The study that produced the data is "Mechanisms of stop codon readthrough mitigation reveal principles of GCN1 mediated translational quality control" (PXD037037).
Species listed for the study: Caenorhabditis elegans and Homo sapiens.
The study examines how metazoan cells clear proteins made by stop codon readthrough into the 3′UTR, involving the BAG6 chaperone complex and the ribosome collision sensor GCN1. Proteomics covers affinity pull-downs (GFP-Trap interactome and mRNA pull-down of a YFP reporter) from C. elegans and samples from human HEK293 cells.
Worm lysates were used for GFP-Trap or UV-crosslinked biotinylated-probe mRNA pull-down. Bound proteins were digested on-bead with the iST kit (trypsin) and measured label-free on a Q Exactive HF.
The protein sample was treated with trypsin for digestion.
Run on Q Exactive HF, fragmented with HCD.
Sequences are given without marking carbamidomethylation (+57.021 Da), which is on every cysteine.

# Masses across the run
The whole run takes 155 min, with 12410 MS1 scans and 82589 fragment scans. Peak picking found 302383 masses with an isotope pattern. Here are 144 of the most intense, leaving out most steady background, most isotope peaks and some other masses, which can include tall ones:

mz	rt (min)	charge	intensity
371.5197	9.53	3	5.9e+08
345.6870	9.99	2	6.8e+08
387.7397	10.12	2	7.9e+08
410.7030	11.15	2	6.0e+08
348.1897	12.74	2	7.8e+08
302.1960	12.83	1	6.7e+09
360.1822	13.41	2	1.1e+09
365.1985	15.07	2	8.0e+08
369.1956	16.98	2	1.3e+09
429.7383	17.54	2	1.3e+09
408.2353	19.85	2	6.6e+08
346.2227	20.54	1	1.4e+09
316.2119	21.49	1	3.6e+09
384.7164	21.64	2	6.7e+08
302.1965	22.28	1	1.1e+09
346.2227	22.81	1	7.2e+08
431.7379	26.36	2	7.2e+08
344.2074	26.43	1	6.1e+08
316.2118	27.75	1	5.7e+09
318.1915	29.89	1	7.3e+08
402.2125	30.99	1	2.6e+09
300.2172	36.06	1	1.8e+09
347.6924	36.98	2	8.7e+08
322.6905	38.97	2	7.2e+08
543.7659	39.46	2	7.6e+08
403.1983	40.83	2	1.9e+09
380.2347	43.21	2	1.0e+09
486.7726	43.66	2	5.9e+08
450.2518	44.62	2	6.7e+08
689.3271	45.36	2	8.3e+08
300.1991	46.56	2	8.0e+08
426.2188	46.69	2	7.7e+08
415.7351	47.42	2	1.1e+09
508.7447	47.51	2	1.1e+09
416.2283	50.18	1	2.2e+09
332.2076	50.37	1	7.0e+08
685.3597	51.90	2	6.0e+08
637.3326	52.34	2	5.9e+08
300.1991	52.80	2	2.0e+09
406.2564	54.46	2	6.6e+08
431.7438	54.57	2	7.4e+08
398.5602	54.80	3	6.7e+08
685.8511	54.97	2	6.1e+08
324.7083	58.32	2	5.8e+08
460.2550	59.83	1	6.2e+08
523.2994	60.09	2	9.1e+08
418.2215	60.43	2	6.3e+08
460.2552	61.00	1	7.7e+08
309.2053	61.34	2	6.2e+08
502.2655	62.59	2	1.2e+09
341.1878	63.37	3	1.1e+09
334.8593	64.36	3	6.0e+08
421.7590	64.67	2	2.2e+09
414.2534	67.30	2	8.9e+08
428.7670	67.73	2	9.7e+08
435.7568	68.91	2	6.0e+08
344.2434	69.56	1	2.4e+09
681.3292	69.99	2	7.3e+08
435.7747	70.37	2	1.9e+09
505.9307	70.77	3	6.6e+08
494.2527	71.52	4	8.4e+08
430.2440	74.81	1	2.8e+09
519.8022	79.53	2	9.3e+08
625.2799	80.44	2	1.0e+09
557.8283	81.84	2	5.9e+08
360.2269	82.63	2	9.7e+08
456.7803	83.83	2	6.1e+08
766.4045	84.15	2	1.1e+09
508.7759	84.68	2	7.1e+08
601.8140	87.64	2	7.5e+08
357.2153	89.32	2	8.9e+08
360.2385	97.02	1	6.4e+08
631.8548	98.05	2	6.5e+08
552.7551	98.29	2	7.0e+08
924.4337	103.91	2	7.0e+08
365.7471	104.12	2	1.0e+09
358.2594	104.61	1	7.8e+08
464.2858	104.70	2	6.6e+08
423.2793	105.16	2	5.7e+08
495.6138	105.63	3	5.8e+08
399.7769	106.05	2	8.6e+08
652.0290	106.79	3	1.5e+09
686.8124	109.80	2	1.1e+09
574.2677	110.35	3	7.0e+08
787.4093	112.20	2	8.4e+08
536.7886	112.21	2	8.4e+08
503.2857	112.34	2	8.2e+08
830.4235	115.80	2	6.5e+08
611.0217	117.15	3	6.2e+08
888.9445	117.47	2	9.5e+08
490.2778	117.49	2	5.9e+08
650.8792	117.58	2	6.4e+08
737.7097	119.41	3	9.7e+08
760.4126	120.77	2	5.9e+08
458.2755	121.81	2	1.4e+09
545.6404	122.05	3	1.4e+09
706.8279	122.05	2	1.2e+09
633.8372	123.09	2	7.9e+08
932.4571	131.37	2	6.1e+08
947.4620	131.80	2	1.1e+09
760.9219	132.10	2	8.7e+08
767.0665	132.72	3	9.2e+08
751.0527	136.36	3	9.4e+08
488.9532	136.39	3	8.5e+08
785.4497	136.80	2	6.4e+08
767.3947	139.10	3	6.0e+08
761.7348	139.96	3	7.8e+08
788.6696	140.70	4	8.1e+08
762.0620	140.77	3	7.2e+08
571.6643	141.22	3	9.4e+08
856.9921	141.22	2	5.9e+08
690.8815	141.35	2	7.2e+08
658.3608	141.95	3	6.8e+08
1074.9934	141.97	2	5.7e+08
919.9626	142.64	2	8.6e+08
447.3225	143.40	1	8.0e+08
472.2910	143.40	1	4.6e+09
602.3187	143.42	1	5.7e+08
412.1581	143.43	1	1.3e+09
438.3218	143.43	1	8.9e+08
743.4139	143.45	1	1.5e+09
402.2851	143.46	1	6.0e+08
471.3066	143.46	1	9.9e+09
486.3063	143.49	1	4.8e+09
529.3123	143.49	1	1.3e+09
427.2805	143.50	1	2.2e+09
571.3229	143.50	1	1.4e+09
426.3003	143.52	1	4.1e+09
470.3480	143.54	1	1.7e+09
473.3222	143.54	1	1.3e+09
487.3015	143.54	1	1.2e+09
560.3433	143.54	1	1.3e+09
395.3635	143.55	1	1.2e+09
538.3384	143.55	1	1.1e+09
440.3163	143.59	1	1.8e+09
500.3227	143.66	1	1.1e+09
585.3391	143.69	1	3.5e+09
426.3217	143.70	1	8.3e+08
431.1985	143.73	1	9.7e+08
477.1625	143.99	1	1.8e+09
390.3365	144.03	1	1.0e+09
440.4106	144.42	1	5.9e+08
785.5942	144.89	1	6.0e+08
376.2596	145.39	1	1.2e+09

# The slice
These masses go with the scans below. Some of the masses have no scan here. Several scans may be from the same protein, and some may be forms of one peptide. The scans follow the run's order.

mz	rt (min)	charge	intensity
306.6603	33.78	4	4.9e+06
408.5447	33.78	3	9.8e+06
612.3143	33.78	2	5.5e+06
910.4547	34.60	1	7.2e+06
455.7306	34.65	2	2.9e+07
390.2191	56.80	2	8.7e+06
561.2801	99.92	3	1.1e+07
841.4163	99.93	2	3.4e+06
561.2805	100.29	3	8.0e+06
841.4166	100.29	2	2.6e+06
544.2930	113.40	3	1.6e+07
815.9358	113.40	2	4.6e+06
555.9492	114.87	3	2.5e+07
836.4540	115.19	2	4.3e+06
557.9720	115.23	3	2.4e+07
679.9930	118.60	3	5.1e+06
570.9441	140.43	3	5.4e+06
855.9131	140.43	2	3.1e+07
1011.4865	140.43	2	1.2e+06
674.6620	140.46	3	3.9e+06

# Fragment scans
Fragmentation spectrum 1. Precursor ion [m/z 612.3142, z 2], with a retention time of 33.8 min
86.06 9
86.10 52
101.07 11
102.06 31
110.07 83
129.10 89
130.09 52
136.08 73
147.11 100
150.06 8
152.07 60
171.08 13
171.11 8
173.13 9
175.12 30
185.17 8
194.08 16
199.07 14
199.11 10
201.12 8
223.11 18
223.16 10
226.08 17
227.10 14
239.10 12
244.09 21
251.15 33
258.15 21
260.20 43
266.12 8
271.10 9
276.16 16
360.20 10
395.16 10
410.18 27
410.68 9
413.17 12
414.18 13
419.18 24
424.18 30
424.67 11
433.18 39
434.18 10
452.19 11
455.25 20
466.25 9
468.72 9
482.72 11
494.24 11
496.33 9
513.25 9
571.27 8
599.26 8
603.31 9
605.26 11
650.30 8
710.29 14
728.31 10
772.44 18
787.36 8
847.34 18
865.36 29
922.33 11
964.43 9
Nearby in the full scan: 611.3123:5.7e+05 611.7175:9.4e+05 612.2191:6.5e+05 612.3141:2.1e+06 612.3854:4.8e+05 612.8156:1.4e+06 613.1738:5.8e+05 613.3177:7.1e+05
Peak identities: y1 = 147.11, y2 = 260.20, y4 = 496.33, y6 = 772.44, y7(2+) = 455.25, b2 = 244.09, b4 = 452.19, b5 = 599.26, b6 = 728.31, b7 = 865.36, b7(2+) = 433.18, b8 = 964.43, b8(2+) = 482.72, y1-H2O = 129.10, y1-NH3 = 130.09, b2-H2O = 226.08, b4-H2O = 434.18, b6-H2O = 710.29, b7-H2O = 847.34, b7-H2O(2+) = 424.18, b7-NH3(2+) = 424.67, a1 = 102.06, prec-H2O(2+) = 603.31, internal HFE = 414.18, internal FEHV = 513.25, Imm-L/I = 86.10, Imm-H = 110.07
Ranking:
1) ENAHFEHVIK - 99%
Protein: glutamate--tRNA ligase (ears-1, Q23315)

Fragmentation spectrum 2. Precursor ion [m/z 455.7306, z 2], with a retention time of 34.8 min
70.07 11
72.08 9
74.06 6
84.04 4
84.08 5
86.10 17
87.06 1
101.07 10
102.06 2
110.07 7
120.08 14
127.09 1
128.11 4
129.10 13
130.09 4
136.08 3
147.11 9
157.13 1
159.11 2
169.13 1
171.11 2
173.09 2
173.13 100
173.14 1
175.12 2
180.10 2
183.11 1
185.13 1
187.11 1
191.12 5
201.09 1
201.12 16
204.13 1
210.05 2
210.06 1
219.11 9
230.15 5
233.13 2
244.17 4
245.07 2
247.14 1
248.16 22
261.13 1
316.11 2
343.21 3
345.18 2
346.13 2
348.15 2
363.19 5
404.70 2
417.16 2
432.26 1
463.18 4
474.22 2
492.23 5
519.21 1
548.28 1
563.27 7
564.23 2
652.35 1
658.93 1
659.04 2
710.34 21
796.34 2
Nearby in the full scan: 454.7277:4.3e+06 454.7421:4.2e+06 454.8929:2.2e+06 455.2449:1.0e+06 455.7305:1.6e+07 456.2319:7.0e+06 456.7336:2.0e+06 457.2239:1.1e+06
Peak identities: y1 = 147.11, y2 = 248.16, y3 = 363.19, y4 = 492.23, y5 = 563.27, y6 = 710.34, b2 = 201.12, y1-H2O = 129.10, y1-NH3 = 130.09, y2-H2O = 230.15, y3-H2O = 345.18, y4-H2O = 474.22, b2-H2O = 183.11, a1 = 74.06, a2 = 173.13, internal AE-CO = 173.09, internal FA-CO = 191.12, internal AE = 201.09, internal FA = 219.11, internal VF = 247.14, internal AED = 316.11, internal EDT = 346.13, internal FAE = 348.15, internal AEDT = 417.16, internal FAED = 463.18, Imm-V = 72.08, Imm-E-H2O = 84.04, Imm-K-NH3 = 84.08, Imm-E = 102.06, Imm-F = 120.08
Ranking:
1) TVFAEDTK - 99%
Protein: Calsequestrin (csq-1, Q20203)

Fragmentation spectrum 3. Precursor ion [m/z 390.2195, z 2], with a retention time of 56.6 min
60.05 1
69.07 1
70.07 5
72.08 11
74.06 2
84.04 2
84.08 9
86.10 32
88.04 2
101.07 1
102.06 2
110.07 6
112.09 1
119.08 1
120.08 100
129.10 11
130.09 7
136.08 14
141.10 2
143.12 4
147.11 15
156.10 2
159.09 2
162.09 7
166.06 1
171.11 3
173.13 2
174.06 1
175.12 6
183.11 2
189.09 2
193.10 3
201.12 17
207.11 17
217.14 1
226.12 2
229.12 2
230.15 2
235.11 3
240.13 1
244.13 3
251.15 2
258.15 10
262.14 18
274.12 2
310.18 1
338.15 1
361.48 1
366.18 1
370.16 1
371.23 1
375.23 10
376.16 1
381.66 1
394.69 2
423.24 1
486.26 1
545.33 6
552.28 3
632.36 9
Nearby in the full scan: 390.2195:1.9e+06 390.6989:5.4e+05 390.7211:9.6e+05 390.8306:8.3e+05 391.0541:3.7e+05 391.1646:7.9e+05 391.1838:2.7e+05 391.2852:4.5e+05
Peak identities: y1 = 147.11, y2 = 262.14, y3 = 375.23, y5 = 545.33, y6 = 632.36, b2 = 235.11, y1-H2O = 129.10, y1-NH3 = 130.09, y2-H2O = 244.13, b3-H2O = 274.12, a2 = 207.11, internal GI-CO = 143.12, internal GI = 171.11, internal ID-CO = 201.12, internal ID = 229.12, internal SGI-H2O = 240.13, internal SGI = 258.15, internal SGII = 371.23, Imm-S = 60.05, Imm-K-NH3 = 84.08, Imm-L/I = 86.10, Imm-D = 88.04, Imm-F = 120.08
Ranking:
1) FSGIIDK - 75%
Protein: glutamate--tRNA ligase (ears-1, Q23315), if the peptide is right

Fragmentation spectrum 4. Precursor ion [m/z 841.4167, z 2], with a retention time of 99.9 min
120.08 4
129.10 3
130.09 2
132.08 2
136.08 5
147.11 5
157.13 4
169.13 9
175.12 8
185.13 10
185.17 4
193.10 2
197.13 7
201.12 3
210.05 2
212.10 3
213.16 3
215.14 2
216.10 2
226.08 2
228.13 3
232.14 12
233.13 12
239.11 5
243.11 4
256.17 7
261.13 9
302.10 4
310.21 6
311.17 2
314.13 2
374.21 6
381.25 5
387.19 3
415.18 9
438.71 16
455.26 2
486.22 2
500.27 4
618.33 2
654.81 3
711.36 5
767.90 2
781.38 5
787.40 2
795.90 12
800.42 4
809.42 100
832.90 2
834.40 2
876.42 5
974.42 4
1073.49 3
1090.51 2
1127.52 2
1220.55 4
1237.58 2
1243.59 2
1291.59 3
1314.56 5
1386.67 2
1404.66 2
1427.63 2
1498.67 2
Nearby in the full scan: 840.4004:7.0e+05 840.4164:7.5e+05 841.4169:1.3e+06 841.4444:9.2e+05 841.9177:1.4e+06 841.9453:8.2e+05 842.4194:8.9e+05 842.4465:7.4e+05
Peak identities: y1 = 175.12, y2 = 232.14, y5 = 618.33, y7 = 876.42, y7(2+) = 438.71, y9 = 1090.51, y10 = 1237.58, y12(2+) = 711.36, y13(2+) = 767.90, b2 = 261.13, b3 = 374.21, y8-NH3 = 974.42, y9-NH3 = 1073.49, y10-NH3 = 1220.55, y11-NH3 = 1291.59, b2-CH4SO = 197.13, b3-CH4SO = 310.21, b4-CH4SO = 381.25, a2 = 233.13, prec-CH4SO(2+) = 809.42, prec-NH3(2+) = 832.90, Imm-F = 120.08
Ranking:
1) M[Oxidation]ILAFVDEETREGR - 99%
Protein: Calsequestrin (csq-1, Q20203)

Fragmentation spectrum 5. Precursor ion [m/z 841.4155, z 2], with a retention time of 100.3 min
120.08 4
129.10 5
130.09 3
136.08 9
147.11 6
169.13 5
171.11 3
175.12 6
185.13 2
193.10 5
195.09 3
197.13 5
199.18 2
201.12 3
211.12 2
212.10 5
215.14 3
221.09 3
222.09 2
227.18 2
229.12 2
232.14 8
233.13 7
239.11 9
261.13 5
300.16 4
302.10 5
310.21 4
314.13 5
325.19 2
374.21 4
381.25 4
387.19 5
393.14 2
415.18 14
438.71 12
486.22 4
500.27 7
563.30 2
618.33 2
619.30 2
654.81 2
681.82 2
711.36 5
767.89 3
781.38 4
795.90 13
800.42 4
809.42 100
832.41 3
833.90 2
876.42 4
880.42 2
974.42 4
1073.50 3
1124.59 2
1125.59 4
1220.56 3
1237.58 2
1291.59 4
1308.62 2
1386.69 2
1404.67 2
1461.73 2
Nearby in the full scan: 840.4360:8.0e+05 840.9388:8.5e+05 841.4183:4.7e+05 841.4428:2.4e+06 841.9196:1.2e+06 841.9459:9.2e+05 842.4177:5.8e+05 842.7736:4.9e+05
The same precursor as scan 4 and at about the same time. Recurring here: scan 4's y1, y2, y5, y7, y7(2+), y10, y12(2+) and y13(2+).
Peak identities: y1 = 175.12, y2 = 232.14, y5 = 618.33, y7 = 876.42, y7(2+) = 438.71, y10 = 1237.58, y10(2+) = 619.30, y11 = 1308.62, y11(2+) = 654.81, y12(2+) = 711.36, y13(2+) = 767.89, b2 = 261.13, b3 = 374.21, y8-NH3 = 974.42, y10-NH3 = 1220.56, y11-NH3 = 1291.59, y12-NH3 = 1404.67, b2-CH4SO = 197.13, b3-CH4SO = 310.21, b4-CH4SO = 381.25, b12-CH4SO = 1386.69, a2 = 233.13, prec-CH4SO(2+) = 809.42, prec-H2O(2+) = 832.41, Imm-F = 120.08
Ranking:
1) M[Oxidation]ILAFVDEETREGR - 99%
Protein: Calsequestrin (csq-1, Q20203)

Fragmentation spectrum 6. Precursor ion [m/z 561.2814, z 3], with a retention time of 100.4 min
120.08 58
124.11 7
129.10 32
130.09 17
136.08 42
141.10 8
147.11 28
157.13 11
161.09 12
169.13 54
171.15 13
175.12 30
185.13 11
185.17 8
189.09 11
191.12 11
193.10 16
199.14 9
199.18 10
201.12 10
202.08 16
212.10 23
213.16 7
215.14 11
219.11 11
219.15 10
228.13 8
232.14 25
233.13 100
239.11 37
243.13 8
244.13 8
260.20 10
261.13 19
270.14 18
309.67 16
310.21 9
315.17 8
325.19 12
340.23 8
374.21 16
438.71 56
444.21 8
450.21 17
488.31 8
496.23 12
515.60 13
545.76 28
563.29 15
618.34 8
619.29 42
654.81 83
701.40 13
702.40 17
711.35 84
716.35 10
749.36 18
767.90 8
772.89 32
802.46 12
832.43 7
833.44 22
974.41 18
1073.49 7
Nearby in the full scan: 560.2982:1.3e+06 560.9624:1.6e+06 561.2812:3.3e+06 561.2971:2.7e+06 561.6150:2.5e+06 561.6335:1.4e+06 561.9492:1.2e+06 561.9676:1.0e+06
The same neutral mass as scan 4, at another charge and at about the same time. Shared peaks include scan 4's b2, b3, y1, y2, y5, y7(2+), y12(2+) and y13(2+).
Peak identities: y1 = 175.12, y2 = 232.14, y5 = 618.34, y5(2+) = 309.67, y7(2+) = 438.71, y8(2+) = 496.23, y9(2+) = 545.76, y10(2+) = 619.29, y11(2+) = 654.81, y12(2+) = 711.35, y13(2+) = 767.90, b2 = 261.13, b3 = 374.21, y8-NH3 = 974.41, y9-NH3 = 1073.49, b3-CH4SO = 310.21, a2 = 233.13, internal LA-CO = 157.13, internal LA = 185.13, internal AF-CO = 191.12, internal AF = 219.11, Imm-F = 120.08
Ranking:
1) M[Oxidation]ILAFVDEETREGR - 99%
Protein: Calsequestrin (csq-1, Q20203)

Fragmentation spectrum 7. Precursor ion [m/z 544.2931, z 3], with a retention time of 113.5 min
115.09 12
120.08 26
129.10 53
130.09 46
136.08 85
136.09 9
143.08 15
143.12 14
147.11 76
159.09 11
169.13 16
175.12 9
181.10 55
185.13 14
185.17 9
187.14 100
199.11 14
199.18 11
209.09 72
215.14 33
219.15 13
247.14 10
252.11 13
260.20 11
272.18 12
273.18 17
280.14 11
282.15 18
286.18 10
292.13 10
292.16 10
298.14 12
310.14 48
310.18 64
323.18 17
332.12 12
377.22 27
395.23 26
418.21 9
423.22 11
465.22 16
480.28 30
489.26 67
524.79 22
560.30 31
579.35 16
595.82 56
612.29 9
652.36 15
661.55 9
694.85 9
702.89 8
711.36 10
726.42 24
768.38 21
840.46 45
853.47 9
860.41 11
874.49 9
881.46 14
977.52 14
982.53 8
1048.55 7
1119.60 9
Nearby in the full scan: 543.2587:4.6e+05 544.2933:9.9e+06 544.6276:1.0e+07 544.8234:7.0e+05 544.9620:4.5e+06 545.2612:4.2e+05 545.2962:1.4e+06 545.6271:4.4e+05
Peak identities: y1 = 147.11, y2 = 310.18, y4 = 480.28, y5 = 579.35, y6 = 726.42, y7 = 840.46, y8 = 977.52, y8(2+) = 489.26, y9(2+) = 524.79, y10 = 1119.60, y10(2+) = 560.30, y11(2+) = 595.82, y12(2+) = 652.36, y13(2+) = 702.89, y1-H2O = 129.10, y1-NH3 = 130.09, y2-H2O = 292.16, b2-H2O = 209.09, b3-H2O = 310.14, b4-H2O = 423.22, a2 = 199.11, internal AA-CO = 115.09, internal AA = 143.08, internal LA = 185.13, internal TL-CO = 187.14, internal TL = 215.14, internal FV-CO = 219.15, internal FV = 247.14, internal HN = 252.11, internal AAH = 280.14, internal TLA = 286.18, internal NFVG = 418.21, Imm-F = 120.08, Imm-Y = 136.08
Ranking:
1) EPTLAAAHNFVGLYK - 99%
Protein: glutamate--tRNA ligase (ears-1, Q23315)

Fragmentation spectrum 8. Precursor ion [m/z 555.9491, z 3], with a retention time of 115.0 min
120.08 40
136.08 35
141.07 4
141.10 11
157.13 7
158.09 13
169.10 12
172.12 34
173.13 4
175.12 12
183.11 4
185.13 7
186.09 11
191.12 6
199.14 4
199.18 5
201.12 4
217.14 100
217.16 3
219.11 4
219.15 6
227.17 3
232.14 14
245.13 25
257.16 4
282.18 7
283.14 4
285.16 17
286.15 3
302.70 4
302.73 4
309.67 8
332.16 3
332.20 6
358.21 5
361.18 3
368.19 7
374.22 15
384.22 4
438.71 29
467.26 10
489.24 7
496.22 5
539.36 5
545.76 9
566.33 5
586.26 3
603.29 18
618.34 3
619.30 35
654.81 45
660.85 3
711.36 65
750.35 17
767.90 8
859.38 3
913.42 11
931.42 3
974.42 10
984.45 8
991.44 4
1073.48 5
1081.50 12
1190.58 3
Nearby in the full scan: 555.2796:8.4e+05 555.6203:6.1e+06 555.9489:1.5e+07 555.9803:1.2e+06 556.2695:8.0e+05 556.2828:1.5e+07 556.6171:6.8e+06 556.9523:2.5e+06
Against scan 5, this peptide measures about 15.99 Da lighter. The peaks in common include that scan's y1, y2, y5, y7(2+), y10(2+), y11(2+), y12(2+) and y13(2+). Shifted by that mass: scan 5's b2 to 245.13, b3 to 358.21.
Peak identities: y1 = 175.12, y2 = 232.14, y3 = 361.18, y5 = 618.34, y5(2+) = 309.67, y7(2+) = 438.71, y8 = 991.44, y8(2+) = 496.22, y9(2+) = 545.76, y10(2+) = 619.30, y11(2+) = 654.81, y12(2+) = 711.36, y13(2+) = 767.90, b2 = 245.13, b3 = 358.21, y1-NH3 = 158.09, y7-NH3 = 859.38, y8-NH3 = 974.42, y9-NH3 = 1073.48, a2 = 217.14, internal LA-CO = 157.13, internal LA = 185.13, internal AF-CO = 191.12, internal IL-CO = 199.18, internal AF = 219.11, internal IL = 227.17, internal RE = 286.15, internal LAF = 332.20, Imm-F = 120.08
Ranking:
1) MILAFVDEETREGR - 99%
Protein: Calsequestrin (csq-1, Q20203)

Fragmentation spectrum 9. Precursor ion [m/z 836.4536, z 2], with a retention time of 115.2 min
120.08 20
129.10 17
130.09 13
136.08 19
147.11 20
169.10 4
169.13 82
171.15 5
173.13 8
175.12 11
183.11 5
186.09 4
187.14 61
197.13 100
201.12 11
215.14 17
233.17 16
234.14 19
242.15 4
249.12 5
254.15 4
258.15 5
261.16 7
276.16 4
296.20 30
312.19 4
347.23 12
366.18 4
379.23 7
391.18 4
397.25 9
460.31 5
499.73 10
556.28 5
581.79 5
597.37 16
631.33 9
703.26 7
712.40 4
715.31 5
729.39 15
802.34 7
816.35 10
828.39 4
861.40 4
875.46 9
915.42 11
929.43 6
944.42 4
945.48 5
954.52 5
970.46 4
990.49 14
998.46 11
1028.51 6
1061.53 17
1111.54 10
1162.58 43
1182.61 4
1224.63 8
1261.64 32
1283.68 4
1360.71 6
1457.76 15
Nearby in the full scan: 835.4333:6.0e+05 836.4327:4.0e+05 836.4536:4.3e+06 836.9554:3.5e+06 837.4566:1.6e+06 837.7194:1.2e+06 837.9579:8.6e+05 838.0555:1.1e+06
Peak identities: y1 = 147.11, y2 = 234.14, y3 = 347.23, y4 = 460.31, y5 = 597.37, y6 = 712.40, y7 = 875.46, y8 = 990.49, y9 = 1061.53, y10 = 1162.58, y10(2+) = 581.79, y11 = 1261.64, y11(2+) = 631.33, y12 = 1360.71, y13 = 1457.76, y13(2+) = 729.39, b2 = 215.14, b3 = 312.19, y1-H2O = 129.10, y1-NH3 = 130.09, b2-H2O = 197.13, a2 = 187.14, internal VT-CO = 173.13, internal VT-H2O = 183.11, internal VT = 201.12, internal PVV = 296.20, internal DHI = 366.18, internal PVVT = 397.25, Imm-Y = 136.08
Ranking:
1) TIPVVTADYDHIISK - 99%
Protein: glutamate--tRNA ligase (ears-1, Q23315)

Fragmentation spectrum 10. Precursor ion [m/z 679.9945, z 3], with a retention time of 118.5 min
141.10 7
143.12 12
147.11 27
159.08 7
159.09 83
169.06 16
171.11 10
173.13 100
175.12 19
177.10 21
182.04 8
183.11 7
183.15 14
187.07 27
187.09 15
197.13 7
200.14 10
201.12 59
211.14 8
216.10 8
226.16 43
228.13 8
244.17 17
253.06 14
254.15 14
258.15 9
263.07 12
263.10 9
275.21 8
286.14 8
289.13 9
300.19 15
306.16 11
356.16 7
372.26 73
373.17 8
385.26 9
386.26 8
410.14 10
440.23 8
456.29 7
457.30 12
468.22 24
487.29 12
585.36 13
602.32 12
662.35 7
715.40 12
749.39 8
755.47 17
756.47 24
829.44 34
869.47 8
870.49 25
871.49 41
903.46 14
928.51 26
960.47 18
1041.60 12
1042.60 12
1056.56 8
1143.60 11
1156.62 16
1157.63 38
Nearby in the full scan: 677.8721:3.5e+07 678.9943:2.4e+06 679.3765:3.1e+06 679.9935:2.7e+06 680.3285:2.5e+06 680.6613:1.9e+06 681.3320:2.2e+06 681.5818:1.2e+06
Peak identities: y1 = 147.11, y2 = 275.21, y3 = 372.26, y4 = 487.29, y5 = 602.32, y6 = 715.40, y7 = 829.44, y8 = 928.51, y9 = 1056.56, y10 = 1143.60, b2 = 187.07, b2-H2O = 169.06, b4-H2O = 468.22, a2 = 159.08, internal FDM[Oxidation] = 410.14, Imm-W = 159.09
Ranking:
1) EGIWFDM[Oxidation]SQVNLDDPKK - 99%
Protein: Calsequestrin (csq-1, Q20203)

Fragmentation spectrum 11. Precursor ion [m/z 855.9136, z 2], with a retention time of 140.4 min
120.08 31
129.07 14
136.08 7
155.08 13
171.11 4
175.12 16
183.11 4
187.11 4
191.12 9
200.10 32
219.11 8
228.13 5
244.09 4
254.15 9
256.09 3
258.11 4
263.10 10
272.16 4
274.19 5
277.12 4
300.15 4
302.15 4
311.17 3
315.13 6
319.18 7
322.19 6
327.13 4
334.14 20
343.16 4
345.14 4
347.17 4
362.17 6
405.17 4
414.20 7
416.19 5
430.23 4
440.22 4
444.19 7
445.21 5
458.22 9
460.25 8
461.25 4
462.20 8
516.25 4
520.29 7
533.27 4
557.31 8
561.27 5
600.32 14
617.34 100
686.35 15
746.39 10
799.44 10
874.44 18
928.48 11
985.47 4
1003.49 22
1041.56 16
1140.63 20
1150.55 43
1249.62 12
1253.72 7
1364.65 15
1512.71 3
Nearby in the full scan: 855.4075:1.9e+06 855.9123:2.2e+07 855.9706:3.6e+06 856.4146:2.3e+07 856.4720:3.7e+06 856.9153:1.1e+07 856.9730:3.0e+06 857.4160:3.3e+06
Peak identities: y1 = 175.12, y2 = 322.19, y4 = 520.29, y5 = 617.34, y6 = 746.39, y7 = 874.44, y8 = 1003.49, y9 = 1150.55, y10 = 1249.62, y11 = 1364.65, b2 = 129.07, b3 = 200.10, b4 = 347.17, b5 = 462.20, b6 = 561.27, y5-NH3 = 600.32, y8-H2O = 985.47, b5-H2O = 444.19, a4 = 319.18, a6 = 533.27, internal AF-CO = 191.12, internal AF = 219.11, internal EQ = 258.11, internal FD = 263.10, internal FE = 277.12, internal AFD = 334.14, internal FDV = 362.17, Imm-F = 120.08
Ranking:
1) GAAFDVFEQEPPTFR - 99%
Protein: D-3-phosphoglycerate dehydrogenase (phdh-1, O17626)
Probably mixed in: LGESAIVIELPEGEVR/2 at m/z 855.97, with b2 = 171.11, y2 = 274.19, b3 = 300.15, b5 = 458.22, y4 = 460.25, y6 = 686.35, y7 = 799.44, y8 = 928.48, y9 = 1041.56, y10 = 1140.63, y11 = 1253.72

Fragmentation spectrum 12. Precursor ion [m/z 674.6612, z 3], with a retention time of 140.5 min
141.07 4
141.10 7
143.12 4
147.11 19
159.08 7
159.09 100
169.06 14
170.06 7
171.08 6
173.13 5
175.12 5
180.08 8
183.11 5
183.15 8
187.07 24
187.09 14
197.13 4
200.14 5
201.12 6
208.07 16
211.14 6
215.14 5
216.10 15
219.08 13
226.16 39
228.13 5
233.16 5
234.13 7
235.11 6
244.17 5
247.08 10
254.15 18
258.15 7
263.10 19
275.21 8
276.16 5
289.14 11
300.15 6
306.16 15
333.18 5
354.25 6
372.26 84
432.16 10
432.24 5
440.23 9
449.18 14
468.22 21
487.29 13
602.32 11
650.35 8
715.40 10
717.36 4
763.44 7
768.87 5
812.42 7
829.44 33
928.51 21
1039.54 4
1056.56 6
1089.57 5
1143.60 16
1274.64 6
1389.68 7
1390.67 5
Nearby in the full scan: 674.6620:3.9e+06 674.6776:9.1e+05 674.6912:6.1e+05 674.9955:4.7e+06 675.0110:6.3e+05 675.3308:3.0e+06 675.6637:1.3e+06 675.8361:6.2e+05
Compared with scan 10, this peptide measures about 16.00 Da lighter. The peaks in common include that scan's y3, y4, y5, y6, y7, y8, y9 and y10.
Peak identities: y1 = 147.11, y2 = 275.21, y3 = 372.26, y4 = 487.29, y5 = 602.32, y6 = 715.40, y7 = 829.44, y8 = 928.51, y9 = 1056.56, y10 = 1143.60, y11 = 1274.64, y12 = 1389.68, y13(2+) = 768.87, b2 = 187.07, b3 = 300.15, y3-H2O = 354.25, y7-NH3 = 812.42, y9-NH3 = 1039.54, b2-H2O = 169.06, b4-H2O = 468.22, a2 = 159.08, internal QV-CO = 200.14, internal SQ = 216.10, internal MS = 219.08, internal PK = 226.16, internal QV = 228.13, internal FD-CO = 235.11, internal DM = 247.08, internal FD = 263.10, internal WFD = 449.18, Imm-W = 159.09
Ranking:
1) EGIWFDMSQVNLDDPKK - 99%
Protein: Calsequestrin (csq-1, Q20203)

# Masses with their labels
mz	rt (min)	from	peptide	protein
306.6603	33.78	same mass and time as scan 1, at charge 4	ENAHFEHVIK	ears-1
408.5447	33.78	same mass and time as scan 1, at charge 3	ENAHFEHVIK	ears-1
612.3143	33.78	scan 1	ENAHFEHVIK	ears-1
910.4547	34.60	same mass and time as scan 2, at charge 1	TVFAEDTK	csq-1
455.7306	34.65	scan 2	TVFAEDTK	csq-1
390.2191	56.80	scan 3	FSGIIDK (uncertain)	ears-1, if the peptide is right
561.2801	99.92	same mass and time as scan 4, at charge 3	M[Oxidation]ILAFVDEETREGR	csq-1
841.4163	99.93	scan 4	M[Oxidation]ILAFVDEETREGR	csq-1
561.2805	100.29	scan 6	M[Oxidation]ILAFVDEETREGR	csq-1
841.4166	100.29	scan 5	M[Oxidation]ILAFVDEETREGR	csq-1
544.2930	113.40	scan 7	EPTLAAAHNFVGLYK	ears-1
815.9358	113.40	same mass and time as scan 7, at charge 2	EPTLAAAHNFVGLYK	ears-1
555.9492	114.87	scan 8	MILAFVDEETREGR	csq-1
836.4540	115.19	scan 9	TIPVVTADYDHIISK	ears-1
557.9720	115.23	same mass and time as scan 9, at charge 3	TIPVVTADYDHIISK	ears-1
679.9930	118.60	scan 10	EGIWFDM[Oxidation]SQVNLDDPKK	csq-1
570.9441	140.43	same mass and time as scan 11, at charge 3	GAAFDVFEQEPPTFR	phdh-1
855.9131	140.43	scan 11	GAAFDVFEQEPPTFR	phdh-1
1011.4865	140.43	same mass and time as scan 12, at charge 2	EGIWFDMSQVNLDDPKK	csq-1
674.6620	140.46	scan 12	EGIWFDMSQVNLDDPKK	csq-1

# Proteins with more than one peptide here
- Scans 1, 7 and 9: 3 peptides of glutamate--tRNA ligase (ears-1, Q23315). These scans cover residues 147-161, 240-249 and 617-631 of its 1149 residues. Scan 3 may belong here too.
- Scans 2, 4, 5, 6, 8, 10 and 12: 3 peptides of Calsequestrin (csq-1, Q20203). These scans cover residues 55-62, 279-292 and 352-368 of its 417 residues.